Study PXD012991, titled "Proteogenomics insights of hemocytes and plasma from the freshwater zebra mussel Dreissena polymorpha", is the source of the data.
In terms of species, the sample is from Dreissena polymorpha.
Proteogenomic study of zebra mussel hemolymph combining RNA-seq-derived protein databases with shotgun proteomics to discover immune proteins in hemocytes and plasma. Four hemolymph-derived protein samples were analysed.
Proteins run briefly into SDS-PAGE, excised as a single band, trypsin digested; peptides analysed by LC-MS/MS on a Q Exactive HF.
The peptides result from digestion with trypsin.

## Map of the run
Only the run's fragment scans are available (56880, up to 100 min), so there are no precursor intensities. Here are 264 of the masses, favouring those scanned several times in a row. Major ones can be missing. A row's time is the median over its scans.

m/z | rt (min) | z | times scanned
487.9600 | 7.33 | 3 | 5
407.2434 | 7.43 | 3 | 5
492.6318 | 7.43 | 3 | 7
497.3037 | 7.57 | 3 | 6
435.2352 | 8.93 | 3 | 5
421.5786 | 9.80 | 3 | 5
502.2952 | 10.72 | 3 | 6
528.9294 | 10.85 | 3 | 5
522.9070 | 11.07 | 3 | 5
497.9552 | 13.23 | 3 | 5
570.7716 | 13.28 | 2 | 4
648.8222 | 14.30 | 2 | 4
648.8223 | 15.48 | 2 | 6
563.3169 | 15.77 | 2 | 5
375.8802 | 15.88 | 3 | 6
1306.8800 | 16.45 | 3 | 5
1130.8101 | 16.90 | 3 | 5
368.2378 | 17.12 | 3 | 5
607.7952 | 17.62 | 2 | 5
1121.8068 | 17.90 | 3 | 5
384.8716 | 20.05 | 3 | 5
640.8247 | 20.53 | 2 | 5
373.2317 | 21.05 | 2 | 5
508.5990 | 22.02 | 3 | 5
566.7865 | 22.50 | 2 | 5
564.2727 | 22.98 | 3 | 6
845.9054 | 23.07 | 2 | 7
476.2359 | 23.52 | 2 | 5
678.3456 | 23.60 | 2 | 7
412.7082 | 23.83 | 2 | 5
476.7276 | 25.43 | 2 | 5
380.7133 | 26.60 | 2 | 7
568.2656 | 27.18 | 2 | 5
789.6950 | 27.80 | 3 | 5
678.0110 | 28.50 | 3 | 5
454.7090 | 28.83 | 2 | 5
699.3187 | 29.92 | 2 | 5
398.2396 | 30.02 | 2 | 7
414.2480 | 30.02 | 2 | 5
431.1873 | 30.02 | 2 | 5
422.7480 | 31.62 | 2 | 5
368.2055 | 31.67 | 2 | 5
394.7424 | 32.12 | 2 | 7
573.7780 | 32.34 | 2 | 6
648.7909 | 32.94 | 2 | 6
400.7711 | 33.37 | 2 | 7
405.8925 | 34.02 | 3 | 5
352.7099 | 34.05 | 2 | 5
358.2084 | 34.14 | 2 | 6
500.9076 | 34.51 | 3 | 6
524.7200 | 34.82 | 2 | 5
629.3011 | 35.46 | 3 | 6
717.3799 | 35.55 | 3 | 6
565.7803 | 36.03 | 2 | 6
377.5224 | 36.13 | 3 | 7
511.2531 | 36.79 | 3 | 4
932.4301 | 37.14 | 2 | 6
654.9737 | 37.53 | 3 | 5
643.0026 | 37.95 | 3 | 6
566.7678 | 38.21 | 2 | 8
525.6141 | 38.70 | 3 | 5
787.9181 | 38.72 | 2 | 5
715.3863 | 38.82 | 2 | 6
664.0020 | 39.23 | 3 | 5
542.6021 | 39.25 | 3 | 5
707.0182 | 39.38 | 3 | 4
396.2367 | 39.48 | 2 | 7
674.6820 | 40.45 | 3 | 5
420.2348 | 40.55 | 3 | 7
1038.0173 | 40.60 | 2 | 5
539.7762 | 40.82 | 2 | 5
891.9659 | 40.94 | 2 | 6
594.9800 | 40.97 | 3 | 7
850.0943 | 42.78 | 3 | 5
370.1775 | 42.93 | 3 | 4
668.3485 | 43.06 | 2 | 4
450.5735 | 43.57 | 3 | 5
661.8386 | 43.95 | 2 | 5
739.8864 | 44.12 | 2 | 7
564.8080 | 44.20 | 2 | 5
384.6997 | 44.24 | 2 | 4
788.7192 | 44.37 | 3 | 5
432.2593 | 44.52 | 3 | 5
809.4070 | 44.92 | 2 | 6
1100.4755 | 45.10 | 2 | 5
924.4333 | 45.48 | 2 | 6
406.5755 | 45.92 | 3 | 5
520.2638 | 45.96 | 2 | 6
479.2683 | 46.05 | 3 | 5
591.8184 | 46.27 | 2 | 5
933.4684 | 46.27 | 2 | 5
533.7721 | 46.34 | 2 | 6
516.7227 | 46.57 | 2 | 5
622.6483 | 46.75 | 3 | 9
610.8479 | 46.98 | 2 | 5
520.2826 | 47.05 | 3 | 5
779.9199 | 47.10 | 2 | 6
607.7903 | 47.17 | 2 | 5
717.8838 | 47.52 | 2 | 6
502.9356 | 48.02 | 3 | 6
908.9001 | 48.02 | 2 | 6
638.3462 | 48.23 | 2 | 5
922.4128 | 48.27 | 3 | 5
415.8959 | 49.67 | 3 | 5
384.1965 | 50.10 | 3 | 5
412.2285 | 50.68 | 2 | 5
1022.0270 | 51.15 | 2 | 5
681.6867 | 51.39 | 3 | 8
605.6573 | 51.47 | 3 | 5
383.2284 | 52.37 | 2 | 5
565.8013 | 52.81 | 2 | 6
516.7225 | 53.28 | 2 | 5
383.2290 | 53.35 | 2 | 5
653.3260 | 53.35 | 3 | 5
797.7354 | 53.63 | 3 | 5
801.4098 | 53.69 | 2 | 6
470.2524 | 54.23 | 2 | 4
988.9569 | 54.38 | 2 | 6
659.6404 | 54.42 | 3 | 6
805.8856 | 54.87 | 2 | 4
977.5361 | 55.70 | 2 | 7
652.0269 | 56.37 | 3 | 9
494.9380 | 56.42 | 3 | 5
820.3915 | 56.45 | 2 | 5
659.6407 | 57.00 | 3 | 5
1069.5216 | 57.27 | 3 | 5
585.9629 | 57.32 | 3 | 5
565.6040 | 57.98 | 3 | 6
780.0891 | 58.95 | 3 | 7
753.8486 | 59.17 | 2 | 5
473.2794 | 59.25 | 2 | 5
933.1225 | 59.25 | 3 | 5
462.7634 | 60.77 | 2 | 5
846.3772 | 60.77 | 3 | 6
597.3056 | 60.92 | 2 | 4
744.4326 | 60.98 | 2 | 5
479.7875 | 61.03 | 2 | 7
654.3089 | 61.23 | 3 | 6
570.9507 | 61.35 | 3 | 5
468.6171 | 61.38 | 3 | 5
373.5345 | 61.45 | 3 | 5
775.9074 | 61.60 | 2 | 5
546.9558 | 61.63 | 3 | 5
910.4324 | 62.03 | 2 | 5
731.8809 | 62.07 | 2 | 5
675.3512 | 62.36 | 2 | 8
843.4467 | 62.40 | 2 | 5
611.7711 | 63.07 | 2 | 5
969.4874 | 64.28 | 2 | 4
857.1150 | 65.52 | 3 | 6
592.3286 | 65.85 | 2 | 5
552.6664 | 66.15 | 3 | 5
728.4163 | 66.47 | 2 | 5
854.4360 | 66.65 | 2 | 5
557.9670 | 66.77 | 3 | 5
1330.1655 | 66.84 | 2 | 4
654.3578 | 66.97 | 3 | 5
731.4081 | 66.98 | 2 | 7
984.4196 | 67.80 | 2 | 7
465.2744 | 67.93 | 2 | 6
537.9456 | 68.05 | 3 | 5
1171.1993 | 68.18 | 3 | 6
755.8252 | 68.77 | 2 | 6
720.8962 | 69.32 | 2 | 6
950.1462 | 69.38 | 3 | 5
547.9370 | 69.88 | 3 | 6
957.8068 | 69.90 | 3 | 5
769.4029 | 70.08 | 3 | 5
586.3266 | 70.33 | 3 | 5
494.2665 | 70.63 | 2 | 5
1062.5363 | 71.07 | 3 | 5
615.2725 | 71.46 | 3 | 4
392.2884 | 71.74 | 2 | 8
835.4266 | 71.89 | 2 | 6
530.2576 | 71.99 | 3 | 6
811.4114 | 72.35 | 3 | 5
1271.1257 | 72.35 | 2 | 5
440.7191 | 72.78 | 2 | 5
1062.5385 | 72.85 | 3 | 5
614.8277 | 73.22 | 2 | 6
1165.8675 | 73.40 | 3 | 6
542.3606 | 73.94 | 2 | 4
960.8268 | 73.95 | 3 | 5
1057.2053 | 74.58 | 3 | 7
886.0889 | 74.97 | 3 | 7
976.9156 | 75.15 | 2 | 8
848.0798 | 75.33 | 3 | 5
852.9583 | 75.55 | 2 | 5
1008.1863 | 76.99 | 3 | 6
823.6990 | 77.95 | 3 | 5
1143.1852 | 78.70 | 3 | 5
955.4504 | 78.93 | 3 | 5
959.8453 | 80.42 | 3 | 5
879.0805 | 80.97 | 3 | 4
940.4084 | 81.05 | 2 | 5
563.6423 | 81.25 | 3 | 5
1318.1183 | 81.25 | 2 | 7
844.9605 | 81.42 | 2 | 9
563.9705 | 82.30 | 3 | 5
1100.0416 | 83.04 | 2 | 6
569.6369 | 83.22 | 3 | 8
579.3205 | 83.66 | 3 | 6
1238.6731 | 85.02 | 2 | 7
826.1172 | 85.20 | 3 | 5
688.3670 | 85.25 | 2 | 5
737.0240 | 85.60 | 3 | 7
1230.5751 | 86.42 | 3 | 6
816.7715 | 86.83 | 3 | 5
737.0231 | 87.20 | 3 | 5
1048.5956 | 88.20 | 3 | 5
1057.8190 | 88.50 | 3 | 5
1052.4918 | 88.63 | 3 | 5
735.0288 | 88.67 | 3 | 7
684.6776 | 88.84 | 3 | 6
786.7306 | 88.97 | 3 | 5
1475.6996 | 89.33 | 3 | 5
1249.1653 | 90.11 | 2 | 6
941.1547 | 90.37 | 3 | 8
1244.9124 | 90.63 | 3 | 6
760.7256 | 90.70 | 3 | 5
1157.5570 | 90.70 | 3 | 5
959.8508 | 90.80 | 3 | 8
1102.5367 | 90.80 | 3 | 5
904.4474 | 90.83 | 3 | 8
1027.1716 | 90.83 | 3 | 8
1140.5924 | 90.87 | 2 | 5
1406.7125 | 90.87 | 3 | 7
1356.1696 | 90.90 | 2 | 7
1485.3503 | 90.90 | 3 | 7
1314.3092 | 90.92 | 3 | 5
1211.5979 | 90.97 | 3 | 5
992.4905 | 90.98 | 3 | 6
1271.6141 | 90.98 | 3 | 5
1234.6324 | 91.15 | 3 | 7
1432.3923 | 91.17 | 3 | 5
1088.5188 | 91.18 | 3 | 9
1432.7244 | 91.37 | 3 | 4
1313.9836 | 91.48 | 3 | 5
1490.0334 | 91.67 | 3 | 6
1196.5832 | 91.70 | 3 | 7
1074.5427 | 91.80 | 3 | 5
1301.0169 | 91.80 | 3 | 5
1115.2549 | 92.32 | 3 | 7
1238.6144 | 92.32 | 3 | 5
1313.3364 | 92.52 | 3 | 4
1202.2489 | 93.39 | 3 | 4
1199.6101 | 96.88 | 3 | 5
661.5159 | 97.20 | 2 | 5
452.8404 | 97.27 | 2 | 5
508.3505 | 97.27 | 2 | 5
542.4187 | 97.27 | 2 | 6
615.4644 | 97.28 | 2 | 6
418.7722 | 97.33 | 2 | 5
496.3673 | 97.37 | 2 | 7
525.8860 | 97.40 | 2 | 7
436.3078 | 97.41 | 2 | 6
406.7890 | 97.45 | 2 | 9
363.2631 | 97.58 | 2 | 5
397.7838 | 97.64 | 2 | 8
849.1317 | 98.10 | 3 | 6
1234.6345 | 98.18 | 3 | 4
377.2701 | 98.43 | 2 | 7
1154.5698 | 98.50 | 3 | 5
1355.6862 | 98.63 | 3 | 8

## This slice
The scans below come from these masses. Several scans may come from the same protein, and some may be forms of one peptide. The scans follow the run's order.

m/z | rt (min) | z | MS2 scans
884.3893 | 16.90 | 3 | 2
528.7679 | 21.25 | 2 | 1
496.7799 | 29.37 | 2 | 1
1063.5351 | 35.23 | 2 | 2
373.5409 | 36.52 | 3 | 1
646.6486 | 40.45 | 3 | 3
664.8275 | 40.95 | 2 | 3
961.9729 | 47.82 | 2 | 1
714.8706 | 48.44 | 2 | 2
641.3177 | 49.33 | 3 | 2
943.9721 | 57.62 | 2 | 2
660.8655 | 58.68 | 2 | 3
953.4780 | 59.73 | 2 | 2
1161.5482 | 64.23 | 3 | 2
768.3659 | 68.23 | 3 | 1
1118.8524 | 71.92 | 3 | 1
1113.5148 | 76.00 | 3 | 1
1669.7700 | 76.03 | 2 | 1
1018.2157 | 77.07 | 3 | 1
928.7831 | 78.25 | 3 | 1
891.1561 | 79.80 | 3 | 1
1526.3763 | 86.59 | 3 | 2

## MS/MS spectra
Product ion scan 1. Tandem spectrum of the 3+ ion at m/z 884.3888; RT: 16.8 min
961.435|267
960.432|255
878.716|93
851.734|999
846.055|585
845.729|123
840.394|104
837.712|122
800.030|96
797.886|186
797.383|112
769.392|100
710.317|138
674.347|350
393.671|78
Suggested sequence: none found

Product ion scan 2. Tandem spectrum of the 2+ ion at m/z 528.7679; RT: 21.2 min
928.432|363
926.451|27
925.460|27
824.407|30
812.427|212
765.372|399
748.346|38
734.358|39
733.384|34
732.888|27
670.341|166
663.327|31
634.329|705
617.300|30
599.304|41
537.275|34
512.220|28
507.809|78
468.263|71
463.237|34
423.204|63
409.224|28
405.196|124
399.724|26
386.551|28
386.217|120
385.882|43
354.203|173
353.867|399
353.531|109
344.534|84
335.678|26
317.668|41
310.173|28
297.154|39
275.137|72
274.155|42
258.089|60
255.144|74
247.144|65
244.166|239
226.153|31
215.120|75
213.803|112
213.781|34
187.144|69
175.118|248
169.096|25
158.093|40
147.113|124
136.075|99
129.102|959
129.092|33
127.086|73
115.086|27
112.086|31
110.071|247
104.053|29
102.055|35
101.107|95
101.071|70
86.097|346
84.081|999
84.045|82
Suggested sequence: KYMPAQYR (near certain)
Protein: serine--tRNA ligase (DPMN_004336, A0A9D4MSH3)
Peak identities: y1 at 175.12; y4 at 537.28; y5 at 634.33; y5++ at 317.67; y6 at 765.37; y7 at 928.43; b3 at 423.20; y1-NH3 at 158.09; y5-NH3 at 617.30; y6-NH3 at 748.35; b2-H2O at 274.16; b2-NH3 at 275.14; b3-H2O at 405.20; a1 at 101.11; int PAQ at 297.15; imm. Q-NH3 at 84.05; imm. K-NH3 at 84.08; imm. Q at 101.07; imm. M at 104.05; imm. R-NH3 at 112.09; imm. Y at 136.08

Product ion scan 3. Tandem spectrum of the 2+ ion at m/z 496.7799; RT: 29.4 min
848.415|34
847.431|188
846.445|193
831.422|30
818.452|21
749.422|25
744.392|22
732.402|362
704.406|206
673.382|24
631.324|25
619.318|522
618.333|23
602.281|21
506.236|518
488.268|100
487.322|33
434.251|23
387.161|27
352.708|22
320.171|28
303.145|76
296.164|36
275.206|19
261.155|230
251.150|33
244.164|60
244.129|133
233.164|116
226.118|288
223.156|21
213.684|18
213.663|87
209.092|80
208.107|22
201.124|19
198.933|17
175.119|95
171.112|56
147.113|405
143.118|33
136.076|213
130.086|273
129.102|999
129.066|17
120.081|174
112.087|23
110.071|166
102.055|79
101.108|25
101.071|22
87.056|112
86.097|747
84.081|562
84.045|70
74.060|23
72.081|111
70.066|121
Suggested sequence: YRADLLNK (likely)
Protein: serine--tRNA ligase (DPMN_004336, A0A9D4MSH3), if the peptide is right
Peak identities: y1 at 147.11; y2 at 261.16; y4 at 487.32; y4++ at 244.16; y6 at 673.38; b2 at 320.17; b4 at 506.24; b5 at 619.32; b6 at 732.40; b7 at 846.45; y1-H2O at 129.10; y1-NH3 at 130.09; y2-NH3 at 244.13; b2-NH3 at 303.15; a6 at 704.41; a7 at 818.45; precursor-NH3++ at 488.27; imm. K-NH3 at 84.08; imm. L/I at 86.10; imm. N at 87.06; imm. K at 101.11; imm. R-NH3 at 112.09; imm. Y at 136.08

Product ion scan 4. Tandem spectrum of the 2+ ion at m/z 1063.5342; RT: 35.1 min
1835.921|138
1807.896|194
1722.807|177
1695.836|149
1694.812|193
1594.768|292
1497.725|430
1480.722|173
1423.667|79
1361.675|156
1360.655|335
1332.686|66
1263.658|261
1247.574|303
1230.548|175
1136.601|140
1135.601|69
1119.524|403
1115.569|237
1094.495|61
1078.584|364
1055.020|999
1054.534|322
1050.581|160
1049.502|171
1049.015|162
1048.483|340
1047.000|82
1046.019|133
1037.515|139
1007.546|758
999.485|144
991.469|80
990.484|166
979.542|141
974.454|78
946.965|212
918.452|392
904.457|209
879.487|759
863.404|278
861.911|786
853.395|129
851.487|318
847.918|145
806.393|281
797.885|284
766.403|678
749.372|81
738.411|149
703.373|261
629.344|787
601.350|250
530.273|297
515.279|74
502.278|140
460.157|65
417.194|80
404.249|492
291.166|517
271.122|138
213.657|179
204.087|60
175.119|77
Suggested sequence: MREIVHIQAGQC(cam)GNQIGSK (near certain)
Protein: a variant or close relative of Tubulin beta chain (DPMN_108111, A0A9D4K8G6)
Peak identities: y3 at 291.17; y4 at 404.25; y7 at 703.37; y8 at 863.40; y9 at 991.47; y10 at 1048.48; y11 at 1119.52; y12 at 1247.57; y13 at 1360.66; y14 at 1497.73; y14++ at 749.37; b3 at 417.19; b4 at 530.27; b5 at 629.34; b6 at 766.40; b7 at 879.49; b8 at 1007.55; b9 at 1078.58; b10 at 1135.60; b11 at 1263.66; b13 at 1480.72; b14 at 1594.77; b14++ at 797.89; b15 at 1722.81; b15++ at 861.91; b16 at 1835.92; b16++ at 918.45; b17++ at 946.97; b18++ at 990.48; y5-NH3 at 515.28; y12-NH3 at 1230.55; b2-NH3 at 271.12; b15-NH3++ at 853.40; a4 at 502.28; a5 at 601.35; a6 at 738.41; a7 at 851.49; a9 at 1050.58; a15 at 1694.81; a16 at 1807.90; precursor-H2O++ at 1054.53; precursor-NH3++ at 1055.02; int QC(cam)GN at 460.16

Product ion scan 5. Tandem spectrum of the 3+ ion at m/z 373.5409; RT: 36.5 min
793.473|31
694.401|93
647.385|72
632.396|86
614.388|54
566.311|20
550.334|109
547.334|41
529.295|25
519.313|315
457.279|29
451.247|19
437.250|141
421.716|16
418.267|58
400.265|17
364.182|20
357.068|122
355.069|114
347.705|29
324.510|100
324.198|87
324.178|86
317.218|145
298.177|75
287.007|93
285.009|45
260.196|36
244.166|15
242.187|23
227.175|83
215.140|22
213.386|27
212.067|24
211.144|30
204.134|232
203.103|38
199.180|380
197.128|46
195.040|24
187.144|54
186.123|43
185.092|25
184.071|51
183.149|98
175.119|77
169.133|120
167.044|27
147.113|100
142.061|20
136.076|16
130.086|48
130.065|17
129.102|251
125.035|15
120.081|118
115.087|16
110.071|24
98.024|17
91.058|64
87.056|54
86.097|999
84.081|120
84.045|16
Suggested sequence: NNPVFFRPK (very likely)
Protein: Sema domain-containing protein (DPMN_105722, A0A9D4K3P0)
Peak identities: y1 at 147.11; y2 at 244.17; y3 at 400.27; y4 at 547.33; y5 at 694.40; y5++ at 347.71; y6 at 793.47; y1-H2O at 129.10; y1-NH3 at 130.09; y7-NH3++ at 437.25; b2-NH3 at 212.07; a1 at 87.06; imm. K-NH3 at 84.08; imm. F at 120.08

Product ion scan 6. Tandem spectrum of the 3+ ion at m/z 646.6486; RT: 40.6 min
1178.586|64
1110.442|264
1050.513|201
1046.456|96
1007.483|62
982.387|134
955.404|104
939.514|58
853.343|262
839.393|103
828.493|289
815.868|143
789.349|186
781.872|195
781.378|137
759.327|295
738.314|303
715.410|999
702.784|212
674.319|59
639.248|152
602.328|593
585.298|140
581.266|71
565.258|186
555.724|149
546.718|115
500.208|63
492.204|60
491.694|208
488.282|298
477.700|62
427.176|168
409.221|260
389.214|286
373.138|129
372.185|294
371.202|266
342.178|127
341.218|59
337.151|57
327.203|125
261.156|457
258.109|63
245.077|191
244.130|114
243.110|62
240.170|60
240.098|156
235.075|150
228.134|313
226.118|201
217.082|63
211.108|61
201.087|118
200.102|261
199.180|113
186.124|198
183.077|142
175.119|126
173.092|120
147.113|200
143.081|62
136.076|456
Suggested sequence: M(ox)SM(ox)KEVDEQLLNVQNK (toss-up); M(ox)SM(ox)KEVDEQILNVQNK (toss-up)
Protein: Tubulin beta chain (DPMN_108111, A0A9D4K8G6)
Peak identities for the leading candidate: y1 at 147.11; y2 at 261.16; y3 at 389.21; y4 at 488.28; y5 at 602.33; y6 at 715.41; y7 at 828.49; b2 at 235.08; b5 at 639.25; b6 at 738.31; b7 at 853.34; b7++ at 427.18; b8 at 982.39; b8++ at 491.69; b9 at 1110.44; b9++ at 555.72; b14++ at 839.39; y2-NH3 at 244.13; y3-H2O at 371.20; y3-NH3 at 372.19; y5-NH3 at 585.30; b6-CH4SO at 674.32; b7-CH4SO at 789.35; b9-H2O++ at 546.72; int DE-CO at 217.08; int LN at 228.13; int EQ-H2O at 240.10; int QN at 243.11; int DE at 245.08; int EQ at 258.11; int LNV at 327.20; int LLN at 341.22; int NVQ at 342.18; int DEQ at 373.14

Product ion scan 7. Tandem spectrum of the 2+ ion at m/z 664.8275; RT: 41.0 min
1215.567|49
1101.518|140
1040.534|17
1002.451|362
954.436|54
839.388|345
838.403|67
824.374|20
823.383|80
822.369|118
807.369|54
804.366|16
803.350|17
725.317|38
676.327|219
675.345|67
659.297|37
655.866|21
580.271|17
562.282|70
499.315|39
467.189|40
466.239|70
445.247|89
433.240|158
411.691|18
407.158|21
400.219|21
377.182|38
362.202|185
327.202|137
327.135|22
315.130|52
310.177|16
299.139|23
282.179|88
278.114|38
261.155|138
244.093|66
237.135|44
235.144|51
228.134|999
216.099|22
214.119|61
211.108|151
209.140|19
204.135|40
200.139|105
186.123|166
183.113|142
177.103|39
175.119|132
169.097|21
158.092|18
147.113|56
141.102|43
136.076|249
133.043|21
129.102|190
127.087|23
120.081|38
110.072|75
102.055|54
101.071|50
Suggested sequence: INVYYNEATGGK (near certain)
Protein: Tubulin beta chain (DPMN_108111, A0A9D4K8G6)
Peak identities: y1 at 147.11; y2 at 204.14; y3 at 261.16; y4 at 362.20; y5 at 433.24; y6 at 562.28; y7 at 676.33; y8 at 839.39; y9 at 1002.45; y10 at 1101.52; y11 at 1215.57; b2 at 228.13; b3 at 327.20; y1-H2O at 129.10; y2-H2O at 186.12; y7-NH3 at 659.30; y8-NH3 at 822.37; b2-NH3 at 211.11; b3-NH3 at 310.18; a2 at 200.14; int NV at 214.12; int TGG at 216.10; int NE at 244.09; int YN at 278.11; int YY-CO at 299.14; int NEA at 315.13; int YY at 327.14; int NVY at 377.18; int YNE at 407.16; imm. E at 102.06; imm. Y at 136.08

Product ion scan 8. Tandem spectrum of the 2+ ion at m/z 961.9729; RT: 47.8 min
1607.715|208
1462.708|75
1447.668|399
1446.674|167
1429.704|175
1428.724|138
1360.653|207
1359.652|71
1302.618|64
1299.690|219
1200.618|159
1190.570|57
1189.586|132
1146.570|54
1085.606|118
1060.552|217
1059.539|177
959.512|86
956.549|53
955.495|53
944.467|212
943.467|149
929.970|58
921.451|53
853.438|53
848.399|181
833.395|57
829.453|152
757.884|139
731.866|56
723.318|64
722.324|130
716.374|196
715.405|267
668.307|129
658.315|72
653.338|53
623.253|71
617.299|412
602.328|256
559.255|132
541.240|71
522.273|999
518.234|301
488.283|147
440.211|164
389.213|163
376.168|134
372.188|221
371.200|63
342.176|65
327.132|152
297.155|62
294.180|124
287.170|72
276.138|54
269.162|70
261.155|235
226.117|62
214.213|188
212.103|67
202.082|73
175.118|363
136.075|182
Suggested sequence: M(ox)SMKEVDEQLLNVQNK with an M+1 precursor (toss-up); M(ox)SMKEVDEQILNVQNK with an M+1 precursor (toss-up); MSM(ox)KEVDEQLLNVQNK with an M+1 precursor (long shot)
Protein: Tubulin beta chain (DPMN_108111, A0A9D4K8G6)
Peak identities for the leading candidate: y2 at 261.16; y3 at 389.21; y4 at 488.28; y5 at 602.33; y6 at 715.41; y8 at 956.55; y9 at 1085.61; y10 at 1200.62; y11 at 1299.69; y12 at 1428.72; b5 at 623.25; b6 at 722.32; y3-NH3 at 372.19; b5-CH4SO at 559.26; b11-H2O at 1302.62; int NVQ at 342.18

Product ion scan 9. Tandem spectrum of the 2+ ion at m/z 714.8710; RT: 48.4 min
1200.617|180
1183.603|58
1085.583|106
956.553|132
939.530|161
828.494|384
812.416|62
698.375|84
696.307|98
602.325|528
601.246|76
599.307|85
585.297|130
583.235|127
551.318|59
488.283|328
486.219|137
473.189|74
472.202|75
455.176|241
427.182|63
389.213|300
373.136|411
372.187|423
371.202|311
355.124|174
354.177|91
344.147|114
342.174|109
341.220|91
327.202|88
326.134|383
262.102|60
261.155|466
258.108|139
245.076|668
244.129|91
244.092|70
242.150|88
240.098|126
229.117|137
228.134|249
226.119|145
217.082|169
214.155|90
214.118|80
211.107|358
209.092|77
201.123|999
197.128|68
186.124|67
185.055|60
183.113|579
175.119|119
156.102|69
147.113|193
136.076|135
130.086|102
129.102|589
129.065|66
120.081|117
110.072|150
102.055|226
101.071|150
Suggested sequence: EVDEQLLNVQNK (toss-up); EVDEQILNVQNK (toss-up)
Protein: Tubulin beta chain (DPMN_108111, A0A9D4K8G6)
Peak identities for the leading candidate: y1 at 147.11; y2 at 261.16; y3 at 389.21; y4 at 488.28; y5 at 602.33; y7 at 828.49; y8 at 956.55; y9 at 1085.58; y10 at 1200.62; b2 at 229.12; b3 at 344.15; b4 at 473.19; b5 at 601.25; y1-H2O at 129.10; y1-NH3 at 130.09; y2-NH3 at 244.13; y3-H2O at 371.20; y3-NH3 at 372.19; y5-NH3 at 585.30; y6-NH3 at 698.38; y8-NH3 at 939.53; y10-NH3 at 1183.60; b2-H2O at 211.11; b3-H2O at 326.13; b4-H2O at 455.18; b5-H2O at 583.24; a1 at 102.06; a2 at 201.12; int NV-CO at 186.12; int NV at 214.12; int QL-CO at 214.16; int DE-CO at 217.08; int LN at 228.13; int EQ-H2O at 240.10; int QL at 242.15; int DE at 245.08; int EQ at 258.11; int LNV at 327.20; int LLN at 341.22; int NVQ at 342.17; int DEQ-H2O at 355.12; int DEQ at 373.14; int VDEQ at 472.20; int DEQL at 486.22; imm. Q at 101.07

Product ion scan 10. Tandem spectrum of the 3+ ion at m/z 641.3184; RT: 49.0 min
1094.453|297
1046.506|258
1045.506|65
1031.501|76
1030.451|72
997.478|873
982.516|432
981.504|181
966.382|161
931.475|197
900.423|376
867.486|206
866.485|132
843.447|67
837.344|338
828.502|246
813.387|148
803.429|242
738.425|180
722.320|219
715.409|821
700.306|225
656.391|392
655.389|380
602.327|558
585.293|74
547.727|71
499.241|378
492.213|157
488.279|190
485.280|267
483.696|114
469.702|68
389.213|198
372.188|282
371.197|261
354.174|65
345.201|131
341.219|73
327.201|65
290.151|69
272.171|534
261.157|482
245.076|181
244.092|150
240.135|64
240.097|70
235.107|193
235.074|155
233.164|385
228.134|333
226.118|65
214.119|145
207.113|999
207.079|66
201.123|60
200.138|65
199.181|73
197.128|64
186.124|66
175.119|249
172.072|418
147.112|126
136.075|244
Suggested sequence: M(ox)SMKEVDEQLLNVQNK (toss-up); M(ox)SMKEVDEQILNVQNK (toss-up); MSM(ox)KEVDEQLLNVQNK (long shot)
Protein: Tubulin beta chain (DPMN_108111, A0A9D4K8G6)
Peak identities for the leading candidate: y1 at 147.11; y2 at 261.16; y3 at 389.21; y4 at 488.28; y5 at 602.33; y6 at 715.41; y7 at 828.50; b2 at 235.07; b6 at 722.32; b7 at 837.34; b8 at 966.38; b8++ at 483.70; b9 at 1094.45; b9++ at 547.73; y3-NH3 at 372.19; y5-NH3 at 585.29; b9-CH4SO at 1030.45; a2 at 207.08; int LNV at 327.20; int LLN at 341.22
Likely co-fragmented peptide: GNLPSITC(cam)TYR [z=2] - b2 at 172.07; y1 at 175.12; y5 at 700.31; y6 at 813.39; y7 at 900.42; y8 at 997.48

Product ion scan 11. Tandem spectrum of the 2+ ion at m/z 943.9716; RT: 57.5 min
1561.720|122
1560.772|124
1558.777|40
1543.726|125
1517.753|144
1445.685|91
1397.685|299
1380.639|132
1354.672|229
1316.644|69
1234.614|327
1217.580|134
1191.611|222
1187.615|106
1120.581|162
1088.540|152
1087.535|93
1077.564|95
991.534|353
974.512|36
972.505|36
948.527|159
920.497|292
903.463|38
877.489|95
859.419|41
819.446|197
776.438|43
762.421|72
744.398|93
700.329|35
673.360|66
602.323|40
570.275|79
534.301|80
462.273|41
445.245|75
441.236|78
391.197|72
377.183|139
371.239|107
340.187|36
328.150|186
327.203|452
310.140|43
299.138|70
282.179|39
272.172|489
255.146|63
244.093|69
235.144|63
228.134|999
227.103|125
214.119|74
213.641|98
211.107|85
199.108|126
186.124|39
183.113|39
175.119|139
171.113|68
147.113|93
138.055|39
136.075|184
Relative to scan 7, this peptide measures about 558.29 Da heavier. Shared peaks include that scan's b2 and b3. Moved by the same mass: that scan's y2 to 762.42 (y6 here), y3 to 819.45 (y7 here), y4 to 920.50 (y8 here), y5 to 991.53 (y9 here), y6 to 1120.58 (y10 here).
Suggested sequence: INVYYNEATGGK(carb)YVPR (very likely)
Protein: Tubulin beta chain (DPMN_108111, A0A9D4K8G6)
Peak identities: y1 at 175.12; y2 at 272.17; y3 at 371.24; y4 at 534.30; y6 at 762.42; y7 at 819.45; y8 at 920.50; y9 at 991.53; y10 at 1120.58; y11 at 1234.61; y12 at 1397.69; b2 at 228.13; b3 at 327.20; y2-NH3 at 255.15; y8-NH3 at 903.46; y9-NH3 at 974.51; y11-NH3 at 1217.58; y12-NH3 at 1380.64; y13-NH3 at 1543.73; b2-NH3 at 211.11; int NV-CO at 186.12; int NV at 214.12; int NE at 244.09; int NVY at 377.18; imm. Y at 136.08

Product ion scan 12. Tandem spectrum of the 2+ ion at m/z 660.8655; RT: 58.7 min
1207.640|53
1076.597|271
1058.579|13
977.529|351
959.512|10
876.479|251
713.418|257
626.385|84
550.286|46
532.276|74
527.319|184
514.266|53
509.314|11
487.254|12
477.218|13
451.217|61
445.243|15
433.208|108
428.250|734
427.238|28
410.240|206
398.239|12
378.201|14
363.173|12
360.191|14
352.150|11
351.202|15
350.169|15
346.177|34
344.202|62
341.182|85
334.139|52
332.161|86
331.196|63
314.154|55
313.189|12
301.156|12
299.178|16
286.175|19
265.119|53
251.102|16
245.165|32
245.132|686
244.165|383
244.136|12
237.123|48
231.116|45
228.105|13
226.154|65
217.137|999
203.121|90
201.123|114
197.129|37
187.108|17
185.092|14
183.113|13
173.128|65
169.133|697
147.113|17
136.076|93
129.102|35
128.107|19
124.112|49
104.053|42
Suggested sequence: IMVTYSVVPSPK (near certain)
Protein: Tubulin beta chain (DPMN_108111, A0A9D4K8G6)
Peak identities: y1 at 147.11; y2 at 244.17; y3 at 331.20; y4 at 428.25; y5 at 527.32; y6 at 626.39; y7 at 713.42; y8 at 876.48; y9 at 977.53; y10 at 1076.60; y11 at 1207.64; b2 at 245.13; b3 at 344.20; b4 at 445.24; y1-H2O at 129.10; y2-H2O at 226.15; y3-H2O at 313.19; y4-H2O at 410.24; y5-H2O at 509.31; y9-H2O at 959.51; y10-H2O at 1058.58; b4-H2O at 427.24; a2 at 217.14; int VP-CO at 169.13; int VT-CO at 173.13; int VT-H2O at 183.11; int PS at 185.09; int SV at 187.11; int VP at 197.13; int VT at 201.12; int MV-CO at 203.12; int MV at 231.12; int TY-CO at 237.12; int YS at 251.10; int TY at 265.12; int SVV at 286.18; int MVT-H2O at 314.15; int MVT at 332.16; int TYS-H2O at 334.14; int YSV at 350.17; int TYS at 352.15; int VTYS at 451.22; imm. M at 104.05; imm. Y at 136.08

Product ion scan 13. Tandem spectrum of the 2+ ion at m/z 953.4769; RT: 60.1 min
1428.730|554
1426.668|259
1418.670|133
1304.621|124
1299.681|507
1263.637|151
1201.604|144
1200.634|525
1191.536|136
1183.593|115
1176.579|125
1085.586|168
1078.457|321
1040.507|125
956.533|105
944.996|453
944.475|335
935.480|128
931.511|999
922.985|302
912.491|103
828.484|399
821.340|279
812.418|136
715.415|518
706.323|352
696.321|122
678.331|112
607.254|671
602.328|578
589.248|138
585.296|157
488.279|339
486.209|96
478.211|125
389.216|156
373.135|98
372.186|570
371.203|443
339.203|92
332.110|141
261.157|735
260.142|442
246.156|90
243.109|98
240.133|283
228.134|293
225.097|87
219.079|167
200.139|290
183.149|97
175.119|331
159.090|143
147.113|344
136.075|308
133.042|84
Suggested sequence: MSMKEVDEQLLNVQNK (toss-up); MSMKEVDEQILNVQNK (toss-up)
Protein: Tubulin beta chain (DPMN_108111, A0A9D4K8G6)
Peak identities for the leading candidate: y1 at 147.11; y2 at 261.16; y3 at 389.22; y4 at 488.28; y5 at 602.33; y6 at 715.42; y7 at 828.48; y8 at 956.53; y9 at 1085.59; y10 at 1200.63; y11 at 1299.68; y12 at 1428.73; b2 at 219.08; b4 at 478.21; b5 at 607.25; b6 at 706.32; b7 at 821.34; b9 at 1078.46; b10 at 1191.54; b11 at 1304.62; b12 at 1418.67; y3-H2O at 371.20; y3-NH3 at 372.19; y5-NH3 at 585.30; y10-NH3 at 1183.59; b3-H2O at 332.11; b5-H2O at 589.25; a6 at 678.33; precursor-H2O++ at 944.48; int LN-CO at 200.14; int LN at 228.13; int QN at 243.11; int MK at 260.14; int DEQ at 373.14

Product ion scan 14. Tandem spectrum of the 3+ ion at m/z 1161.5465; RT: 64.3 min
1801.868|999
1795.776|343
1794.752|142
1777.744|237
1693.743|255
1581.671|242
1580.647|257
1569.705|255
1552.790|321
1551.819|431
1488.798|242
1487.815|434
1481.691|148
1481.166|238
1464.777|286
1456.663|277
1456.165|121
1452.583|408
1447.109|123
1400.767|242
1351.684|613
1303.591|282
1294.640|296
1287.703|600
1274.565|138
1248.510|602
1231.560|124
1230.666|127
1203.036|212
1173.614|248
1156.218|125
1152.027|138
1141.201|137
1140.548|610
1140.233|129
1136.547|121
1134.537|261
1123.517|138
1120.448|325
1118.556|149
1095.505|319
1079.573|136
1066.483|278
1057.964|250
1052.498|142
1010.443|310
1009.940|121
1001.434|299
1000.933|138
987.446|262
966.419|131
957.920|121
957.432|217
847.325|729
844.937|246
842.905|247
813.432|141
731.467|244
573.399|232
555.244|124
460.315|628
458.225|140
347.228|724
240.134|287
Suggested sequence: KEAENC(cam)DC(cam)LQGFQLTHSLGGGTGSGM(ox)GTLLISK (near certain)
Protein: a variant or close relative of Tubulin beta chain (DPMN_108111, A0A9D4K8G6)
Peak identities: y3 at 347.23; y4 at 460.32; y5 at 573.40; y7 at 731.47; y11 at 1079.57; y15 at 1351.68; y16 at 1464.78; y17 at 1551.82; y18++ at 844.94; y28++ at 1456.17; b4 at 458.23; b7 at 847.33; b9 at 1120.45; b10 at 1248.51; b12 at 1452.58; b13 at 1580.65; b14 at 1693.74; b15 at 1794.75; b16++ at 966.42; b17++ at 1009.94; b18++ at 1066.48; b20++ at 1123.52; b21++ at 1152.03; b24++ at 1274.57; y14-CH4SO at 1230.67; y16-CH4SO at 1400.77; y17-CH4SO at 1487.82; y24-NH3++ at 1173.61; b2-H2O at 240.13; b5-NH3 at 555.24; b15-NH3 at 1777.74; b16-H2O++ at 957.43; b16-NH3++ at 957.92; b17-H2O++ at 1000.93; b17-NH3++ at 1001.43; b18-NH3++ at 1057.96; b28-NH3++ at 1447.11; y28++ M+1 at 1456.66

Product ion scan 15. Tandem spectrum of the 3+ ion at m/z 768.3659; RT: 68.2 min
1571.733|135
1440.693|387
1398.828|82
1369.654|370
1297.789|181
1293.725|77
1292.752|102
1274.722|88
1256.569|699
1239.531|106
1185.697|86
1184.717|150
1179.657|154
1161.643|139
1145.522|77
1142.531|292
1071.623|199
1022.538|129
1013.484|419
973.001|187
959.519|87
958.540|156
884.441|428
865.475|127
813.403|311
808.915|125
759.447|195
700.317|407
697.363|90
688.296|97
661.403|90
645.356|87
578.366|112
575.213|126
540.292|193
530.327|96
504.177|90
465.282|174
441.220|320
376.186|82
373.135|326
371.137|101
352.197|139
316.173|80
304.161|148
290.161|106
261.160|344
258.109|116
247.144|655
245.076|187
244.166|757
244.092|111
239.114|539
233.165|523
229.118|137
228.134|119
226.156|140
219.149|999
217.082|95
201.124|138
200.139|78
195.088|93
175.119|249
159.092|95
Suggested sequence: VFIDEQMALNEEALC(cam)VHER (near certain)
Protein: serine--tRNA ligase (DPMN_004336, A0A9D4MSH3)
Peak identities: y1 at 175.12; y2 at 304.16; y3 at 441.22; y4 at 540.29; y5 at 700.32; y6 at 813.40; y7 at 884.44; y8 at 1013.48; y9 at 1142.53; y10 at 1256.57; y11 at 1369.65; y12 at 1440.69; y13 at 1571.73; b2 at 247.14; a2 at 219.15; int LN-CO at 200.14; int ID-CO at 201.12; int DE-CO at 217.08; int LN at 228.13; int ID at 229.12; int FI-CO at 233.17; int NE at 244.09; int DE at 245.08; int EQ at 258.11; int FI at 261.16; int DEQ at 373.14; int FID at 376.19; int DEQM at 504.18

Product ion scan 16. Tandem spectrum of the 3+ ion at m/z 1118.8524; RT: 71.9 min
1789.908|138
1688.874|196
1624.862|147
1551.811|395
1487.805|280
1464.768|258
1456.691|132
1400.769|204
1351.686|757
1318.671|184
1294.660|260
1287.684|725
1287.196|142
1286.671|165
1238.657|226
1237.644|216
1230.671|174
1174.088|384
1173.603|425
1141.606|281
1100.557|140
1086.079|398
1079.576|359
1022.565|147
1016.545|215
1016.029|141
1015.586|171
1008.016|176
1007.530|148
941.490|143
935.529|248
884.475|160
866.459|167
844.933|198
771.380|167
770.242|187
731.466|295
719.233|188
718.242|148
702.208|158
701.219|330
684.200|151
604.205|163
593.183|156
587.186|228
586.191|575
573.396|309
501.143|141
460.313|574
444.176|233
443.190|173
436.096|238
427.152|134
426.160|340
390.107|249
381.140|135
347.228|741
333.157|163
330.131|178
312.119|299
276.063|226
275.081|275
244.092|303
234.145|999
Relative to scan 14, the neutral mass is about 128.08 Da lighter. Recurring here: scan 14's y4, y5, y7, y11, y15, y16, y17 and y18++. Shifted by that mass: that scan's b7 to 719.23 (b6 here).
Suggested sequence: EAENC(cam)DC(cam)LQGFQLTHSLGGGTGSGM(ox)GTLLISK (near certain)
Protein: a variant or close relative of Tubulin beta chain (DPMN_108111, A0A9D4K8G6)
Peak identities: y2 at 234.15; y3 at 347.23; y4 at 460.31; y5 at 573.40; y7 at 731.47; y9 at 935.53; y10 at 1022.57; y11 at 1079.58; y13 at 1237.64; y14 at 1294.66; y15 at 1351.69; y16 at 1464.77; y17 at 1551.81; y18 at 1688.87; y18++ at 844.93; y19 at 1789.91; y21++ at 1016.03; y25++ at 1238.66; y26++ at 1318.67; b3 at 330.13; b4 at 444.18; b5 at 604.21; b6 at 719.23; y14-CH4SO at 1230.67; y15-CH4SO at 1287.68; y16-CH4SO at 1400.77; y17-CH4SO at 1487.81; y18-CH4SO at 1624.86; y21-NH3++ at 1007.53; y24-NH3++ at 1173.60; y26-CH4SO++ at 1286.67; b3-H2O at 312.12; b4-H2O at 426.16; b4-NH3 at 427.15; b5-H2O at 586.19; b5-NH3 at 587.19; b6-H2O at 701.22; b6-NH3 at 702.21; int EN at 244.09; int NC(cam) at 275.08; int C(cam)D at 276.06; int QGF at 333.16; int NC(cam)D at 390.11; int C(cam)DC(cam) at 436.10

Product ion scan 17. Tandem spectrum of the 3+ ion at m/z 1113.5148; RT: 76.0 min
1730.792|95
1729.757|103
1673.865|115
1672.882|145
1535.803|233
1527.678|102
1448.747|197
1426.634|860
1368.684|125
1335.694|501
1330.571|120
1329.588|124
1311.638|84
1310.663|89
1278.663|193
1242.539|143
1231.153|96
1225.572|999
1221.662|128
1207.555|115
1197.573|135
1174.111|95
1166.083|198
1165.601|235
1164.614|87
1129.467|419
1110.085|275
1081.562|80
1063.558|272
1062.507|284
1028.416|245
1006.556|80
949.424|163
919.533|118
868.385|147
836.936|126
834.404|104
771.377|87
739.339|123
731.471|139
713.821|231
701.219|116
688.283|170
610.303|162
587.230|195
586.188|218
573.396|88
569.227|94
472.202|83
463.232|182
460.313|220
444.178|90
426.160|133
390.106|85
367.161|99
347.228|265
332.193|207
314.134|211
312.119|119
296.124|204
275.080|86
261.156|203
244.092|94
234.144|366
Against scan 16, the neutral mass is about 16.01 Da lighter. Recurring here: scan 16's b4, y2, y3, y4, y5 and y7. Moved by the same mass: that scan's y9 to 919.53, y10 to 1006.56, y14 to 1278.66, y15 to 1335.69, y17 to 1535.80.
Suggested sequence: EAENC(cam)DC(cam)LQGFQLTHSLGGGTGSGMGTLLISK (very likely)
Protein: a variant or close relative of Tubulin beta chain (DPMN_108111, A0A9D4K8G6)
Peak identities: y2 at 234.14; y3 at 347.23; y4 at 460.31; y5 at 573.40; y7 at 731.47; y9 at 919.53; y10 at 1006.56; y12 at 1164.61; y13 at 1221.66; y14 at 1278.66; y15 at 1335.69; y17 at 1535.80; y18 at 1672.88; y18++ at 836.94; y22++ at 1081.56; y23++ at 1110.09; y24++ at 1174.11; y26++ at 1310.66; b4 at 444.18; y24-NH3++ at 1165.60; b3-H2O at 312.12; b4-H2O at 426.16; b5-H2O at 586.19; b6-H2O at 701.22; b21-H2O++ at 1129.47; int NC(cam)D at 390.11
Likely co-fragmented peptide: KSDLFQDDLYPDTASDTPSLTC(cam)EEFMAGGK [z=3] - y3 at 261.16; y4 at 332.19; y5 at 463.23; y6 at 610.30; y7 at 739.34; b7 at 834.40; y8 at 868.39; b8 at 949.42; y9 at 1028.42; b9 at 1062.51; b10 at 1225.57; y12 at 1329.59; y13 at 1426.63; y14 at 1527.68

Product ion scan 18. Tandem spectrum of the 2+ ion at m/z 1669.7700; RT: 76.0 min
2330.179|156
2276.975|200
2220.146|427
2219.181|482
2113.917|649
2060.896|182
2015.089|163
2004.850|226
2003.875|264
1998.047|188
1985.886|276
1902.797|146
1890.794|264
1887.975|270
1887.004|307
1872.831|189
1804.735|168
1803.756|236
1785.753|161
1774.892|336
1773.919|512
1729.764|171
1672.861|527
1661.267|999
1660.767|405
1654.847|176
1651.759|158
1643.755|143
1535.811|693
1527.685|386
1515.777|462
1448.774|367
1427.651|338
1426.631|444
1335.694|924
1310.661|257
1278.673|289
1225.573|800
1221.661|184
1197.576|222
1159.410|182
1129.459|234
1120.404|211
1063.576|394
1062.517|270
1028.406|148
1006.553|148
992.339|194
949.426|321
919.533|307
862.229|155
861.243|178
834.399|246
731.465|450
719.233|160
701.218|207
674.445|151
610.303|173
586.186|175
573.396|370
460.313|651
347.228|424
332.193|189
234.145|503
Same neutral mass as scan 17, in a different charge state and at about the same time. Shared peaks include that scan's y9, y10, y13, y14, y15, y17, y18 and y26++.
Suggested sequence: EAENC(cam)DC(cam)LQGFQLTHSLGGGTGSGMGTLLISK (near certain)
Protein: a variant or close relative of Tubulin beta chain (DPMN_108111, A0A9D4K8G6)
Peak identities: y2 at 234.15; y3 at 347.23; y4 at 460.31; y5 at 573.40; y6 at 674.45; y7 at 731.47; y9 at 919.53; y10 at 1006.55; y11 at 1063.58; y13 at 1221.66; y14 at 1278.67; y15 at 1335.69; y16 at 1448.77; y17 at 1535.81; y18 at 1672.86; y19 at 1773.92; y20 at 1887.00; y21 at 2015.09; y23 at 2219.18; y26++ at 1310.66; b6 at 719.23; b8 at 992.34; b9 at 1120.40; b15 at 1803.76; b16 at 1890.79; b17 at 2003.88; b18 at 2060.90; y18-H2O at 1654.85; y21-NH3 at 1998.05; y24-NH3 at 2330.18; b5-H2O at 586.19; b6-H2O at 701.22; b7-H2O at 861.24; b7-NH3 at 862.23; b10-H2O at 1159.41; b15-H2O at 1785.75; b17-H2O at 1985.89; precursor-H2O++ at 1660.77; precursor-NH3++ at 1661.27

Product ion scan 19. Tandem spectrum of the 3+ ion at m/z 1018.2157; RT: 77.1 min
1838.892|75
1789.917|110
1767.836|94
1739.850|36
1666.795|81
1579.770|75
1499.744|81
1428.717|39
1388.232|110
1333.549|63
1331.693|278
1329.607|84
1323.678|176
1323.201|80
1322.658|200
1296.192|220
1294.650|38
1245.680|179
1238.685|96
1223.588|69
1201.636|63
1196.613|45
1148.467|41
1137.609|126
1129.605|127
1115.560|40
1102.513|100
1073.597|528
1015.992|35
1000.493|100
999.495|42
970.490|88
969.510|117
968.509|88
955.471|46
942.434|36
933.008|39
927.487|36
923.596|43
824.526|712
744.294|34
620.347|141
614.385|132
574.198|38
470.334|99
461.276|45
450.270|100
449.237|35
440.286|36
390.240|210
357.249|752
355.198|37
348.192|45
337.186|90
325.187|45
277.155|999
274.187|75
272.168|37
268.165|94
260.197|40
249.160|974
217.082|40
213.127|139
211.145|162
Suggested sequence: YLIATSEQPIAAFHRDEWVPIGSLPIK with an M+1 precursor (near certain)
Protein: serine--tRNA ligase (DPMN_004336, A0A9D4MSH3)
Peak identities: y2 at 260.20; y3 at 357.25; y4 at 470.33; y6 at 614.39; y8 at 824.53; y9 at 923.60; y16++ at 933.01; y17++ at 968.51; y19++ at 1073.60; y20++ at 1137.61; y22++ at 1245.68; y23++ at 1296.19; y24++ at 1331.69; y25++ at 1388.23; b2 at 277.16; b3 at 390.24; b4 at 461.28; y24-NH3++ at 1323.20; a2 at 249.16; int PI at 211.15; int SE at 217.08; int PIG at 268.17; int PIGS at 355.20

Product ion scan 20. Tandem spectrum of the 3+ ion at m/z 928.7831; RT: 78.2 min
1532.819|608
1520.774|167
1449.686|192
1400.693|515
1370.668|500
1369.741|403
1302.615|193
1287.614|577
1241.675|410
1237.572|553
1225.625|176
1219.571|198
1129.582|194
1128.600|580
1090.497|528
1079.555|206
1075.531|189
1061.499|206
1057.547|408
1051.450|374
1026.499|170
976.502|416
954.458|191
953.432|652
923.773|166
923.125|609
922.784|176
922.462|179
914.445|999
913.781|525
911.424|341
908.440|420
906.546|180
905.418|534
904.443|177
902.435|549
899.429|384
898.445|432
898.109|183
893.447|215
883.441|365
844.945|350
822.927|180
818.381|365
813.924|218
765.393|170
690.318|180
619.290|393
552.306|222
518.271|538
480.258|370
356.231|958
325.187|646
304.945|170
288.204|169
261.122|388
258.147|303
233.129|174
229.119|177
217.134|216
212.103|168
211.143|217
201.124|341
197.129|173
Suggested sequence: (carb)-SGPFGALFRPDNFVFGQSGAGNNWAK (long shot)
Protein: a variant or close relative of Tubulin beta chain (DPMN_108111, A0A9D4K8G6), if the peptide is right
Peak identities: y4 at 518.27; y9 at 904.44; b9 at 976.50; b12 at 1302.62; b13 at 1449.69; y2-NH3 at 201.12; y12-NH3 at 1219.57; precursor-H2O+++ at 922.78

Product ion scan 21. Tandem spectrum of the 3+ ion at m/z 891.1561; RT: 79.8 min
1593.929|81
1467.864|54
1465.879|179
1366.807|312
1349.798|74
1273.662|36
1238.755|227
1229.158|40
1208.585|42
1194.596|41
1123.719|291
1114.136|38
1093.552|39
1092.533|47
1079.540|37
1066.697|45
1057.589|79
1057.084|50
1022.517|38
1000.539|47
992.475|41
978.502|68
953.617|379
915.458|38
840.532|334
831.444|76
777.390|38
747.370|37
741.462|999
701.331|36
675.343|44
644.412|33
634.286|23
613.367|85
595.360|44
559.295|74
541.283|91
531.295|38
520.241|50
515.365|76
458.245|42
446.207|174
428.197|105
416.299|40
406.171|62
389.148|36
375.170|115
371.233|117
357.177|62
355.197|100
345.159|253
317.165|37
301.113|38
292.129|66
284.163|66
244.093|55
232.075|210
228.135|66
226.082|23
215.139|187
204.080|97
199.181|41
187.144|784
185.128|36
Suggested sequence: TIC(cam)AILENYQVQDGIIVPEVLRK (near certain)
Protein: serine--tRNA ligase (DPMN_004336, A0A9D4MSH3)
Peak identities: y3 at 416.30; y4 at 515.37; y5 at 644.41; y6 at 741.46; y6++ at 371.23; y7 at 840.53; y8 at 953.62; y9 at 1066.70; y10 at 1123.72; y11 at 1238.76; y12 at 1366.81; y13 at 1465.88; y14 at 1593.93; y17++ at 1000.54; y18++ at 1057.08; y21++ at 1229.16; b2 at 215.14; b3 at 375.17; b4 at 446.21; b5 at 559.30; b8 at 915.46; y12-NH3 at 1349.80; b4-H2O at 428.20; b5-H2O at 541.28; a2 at 187.14; a5 at 531.30; int AI at 185.13; int C(cam)A-CO at 204.08; int EN-H2O at 226.08; int QV at 228.14; int C(cam)A at 232.08; int EN at 244.09; int YQ at 292.13; int QDG at 301.11; int IC(cam)A at 345.16; int LEN at 357.18; int NYQ at 406.17; int IC(cam)AI at 458.25; int LENY at 520.24; int PEVLR at 595.36; y18++ M+1 at 1057.59

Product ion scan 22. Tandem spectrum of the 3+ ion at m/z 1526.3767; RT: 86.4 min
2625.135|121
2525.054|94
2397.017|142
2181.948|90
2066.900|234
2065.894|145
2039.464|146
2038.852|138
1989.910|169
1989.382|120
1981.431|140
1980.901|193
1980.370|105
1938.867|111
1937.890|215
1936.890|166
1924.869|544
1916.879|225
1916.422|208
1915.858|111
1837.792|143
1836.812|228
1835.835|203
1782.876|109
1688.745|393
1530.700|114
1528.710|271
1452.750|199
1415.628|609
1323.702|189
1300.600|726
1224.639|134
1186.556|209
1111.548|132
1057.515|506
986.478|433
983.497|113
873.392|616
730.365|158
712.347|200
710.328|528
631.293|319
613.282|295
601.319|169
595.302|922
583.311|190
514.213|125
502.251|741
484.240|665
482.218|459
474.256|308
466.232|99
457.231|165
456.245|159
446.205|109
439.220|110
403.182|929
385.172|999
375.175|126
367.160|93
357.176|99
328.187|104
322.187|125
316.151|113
Suggested sequence: VSDTVVEPYNATLSVHQLVENTDETFC(cam)IDNEALYDIC(cam)FR (near certain)
Protein: Tubulin beta chain (DPMN_108111, A0A9D4K8G6)
Peak identities: y2 at 322.19; y3 at 482.22; y4 at 595.30; y5 at 710.33; y6 at 873.39; y7 at 986.48; y8 at 1057.52; y9 at 1186.56; y10 at 1300.60; y11 at 1415.63; y12 at 1528.71; y13 at 1688.75; y16 at 2065.89; y20 at 2525.05; b4 at 403.18; b5 at 502.25; b6 at 601.32; b7 at 730.37; y32-NH3++ at 1915.86; b4-H2O at 385.17; b5-H2O at 484.24; b6-H2O at 583.31; b7-H2O at 712.35; b36-H2O++ at 2039.46; a5 at 474.26; int DTV at 316.15; int VVE at 328.19; int PYNA at 446.21; int LVEN at 456.25; y16 M+1 at 2066.90

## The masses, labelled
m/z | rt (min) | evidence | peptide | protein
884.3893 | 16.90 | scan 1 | unknown | -
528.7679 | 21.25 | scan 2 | KYMPAQYR | serine--tRNA ligase (A0A9D4MSH3)
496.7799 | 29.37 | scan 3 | YRADLLNK (uncertain) | serine--tRNA ligase (A0A9D4MSH3), if the peptide is right
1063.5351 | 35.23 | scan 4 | MREIVHIQAGQC(cam)GNQIGSK | a variant or close relative of Tubulin beta chain (A0A9D4K8G6)
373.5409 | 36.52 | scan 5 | NNPVFFRPK | Sema domain-containing protein (A0A9D4K3P0)
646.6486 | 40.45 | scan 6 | M(ox)SM(ox)KEVDEQLLNVQNK (I or L uncertain) | Tubulin beta chain (A0A9D4K8G6)
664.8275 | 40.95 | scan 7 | INVYYNEATGGK | Tubulin beta chain (A0A9D4K8G6)
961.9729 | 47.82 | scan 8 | M(ox)SMKEVDEQLLNVQNK with an M+1 precursor (site uncertain) | Tubulin beta chain (A0A9D4K8G6)
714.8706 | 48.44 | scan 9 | EVDEQLLNVQNK (I or L uncertain) | Tubulin beta chain (A0A9D4K8G6)
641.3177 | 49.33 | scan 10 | M(ox)SMKEVDEQLLNVQNK (site uncertain) | Tubulin beta chain (A0A9D4K8G6)
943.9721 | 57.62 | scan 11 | INVYYNEATGGK(carb)YVPR | Tubulin beta chain (A0A9D4K8G6)
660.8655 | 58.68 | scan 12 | IMVTYSVVPSPK | Tubulin beta chain (A0A9D4K8G6)
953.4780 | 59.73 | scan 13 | MSMKEVDEQLLNVQNK (I or L uncertain) | Tubulin beta chain (A0A9D4K8G6)
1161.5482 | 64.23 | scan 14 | KEAENC(cam)DC(cam)LQGFQLTHSLGGGTGSGM(ox)GTLLISK | a variant or close relative of Tubulin beta chain (A0A9D4K8G6)
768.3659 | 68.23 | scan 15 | VFIDEQMALNEEALC(cam)VHER | serine--tRNA ligase (A0A9D4MSH3)
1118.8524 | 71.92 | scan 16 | EAENC(cam)DC(cam)LQGFQLTHSLGGGTGSGM(ox)GTLLISK | a variant or close relative of Tubulin beta chain (A0A9D4K8G6)
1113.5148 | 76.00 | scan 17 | EAENC(cam)DC(cam)LQGFQLTHSLGGGTGSGMGTLLISK | a variant or close relative of Tubulin beta chain (A0A9D4K8G6)
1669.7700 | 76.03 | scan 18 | EAENC(cam)DC(cam)LQGFQLTHSLGGGTGSGMGTLLISK | a variant or close relative of Tubulin beta chain (A0A9D4K8G6)
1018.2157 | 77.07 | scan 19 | YLIATSEQPIAAFHRDEWVPIGSLPIK with an M+1 precursor | serine--tRNA ligase (A0A9D4MSH3)
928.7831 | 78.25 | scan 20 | (carb)-SGPFGALFRPDNFVFGQSGAGNNWAK (only a guess) | a variant or close relative of Tubulin beta chain (A0A9D4K8G6), if the peptide is right
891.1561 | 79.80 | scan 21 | TIC(cam)AILENYQVQDGIIVPEVLRK | serine--tRNA ligase (A0A9D4MSH3)
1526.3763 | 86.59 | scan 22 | VSDTVVEPYNATLSVHQLVENTDETFC(cam)IDNEALYDIC(cam)FR | Tubulin beta chain (A0A9D4K8G6)

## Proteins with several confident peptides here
- Scans 2, 15, 19 and 21: 4 peptides of serine--tRNA ligase (DPMN_004336, A0A9D4MSH3). These scans cover residues 109-127, 267-293 and 435-464 of its 515 residues. Scan 3 may belong here too.
- Scans 4, 6, 7, 8, 9, 10, 11, 12, 13, 14, 16, 17, 18 and 22: 9 peptides of Tubulin beta chain (DPMN_108111, A0A9D4K8G6) or of its close relatives. Scan 20 may belong here too.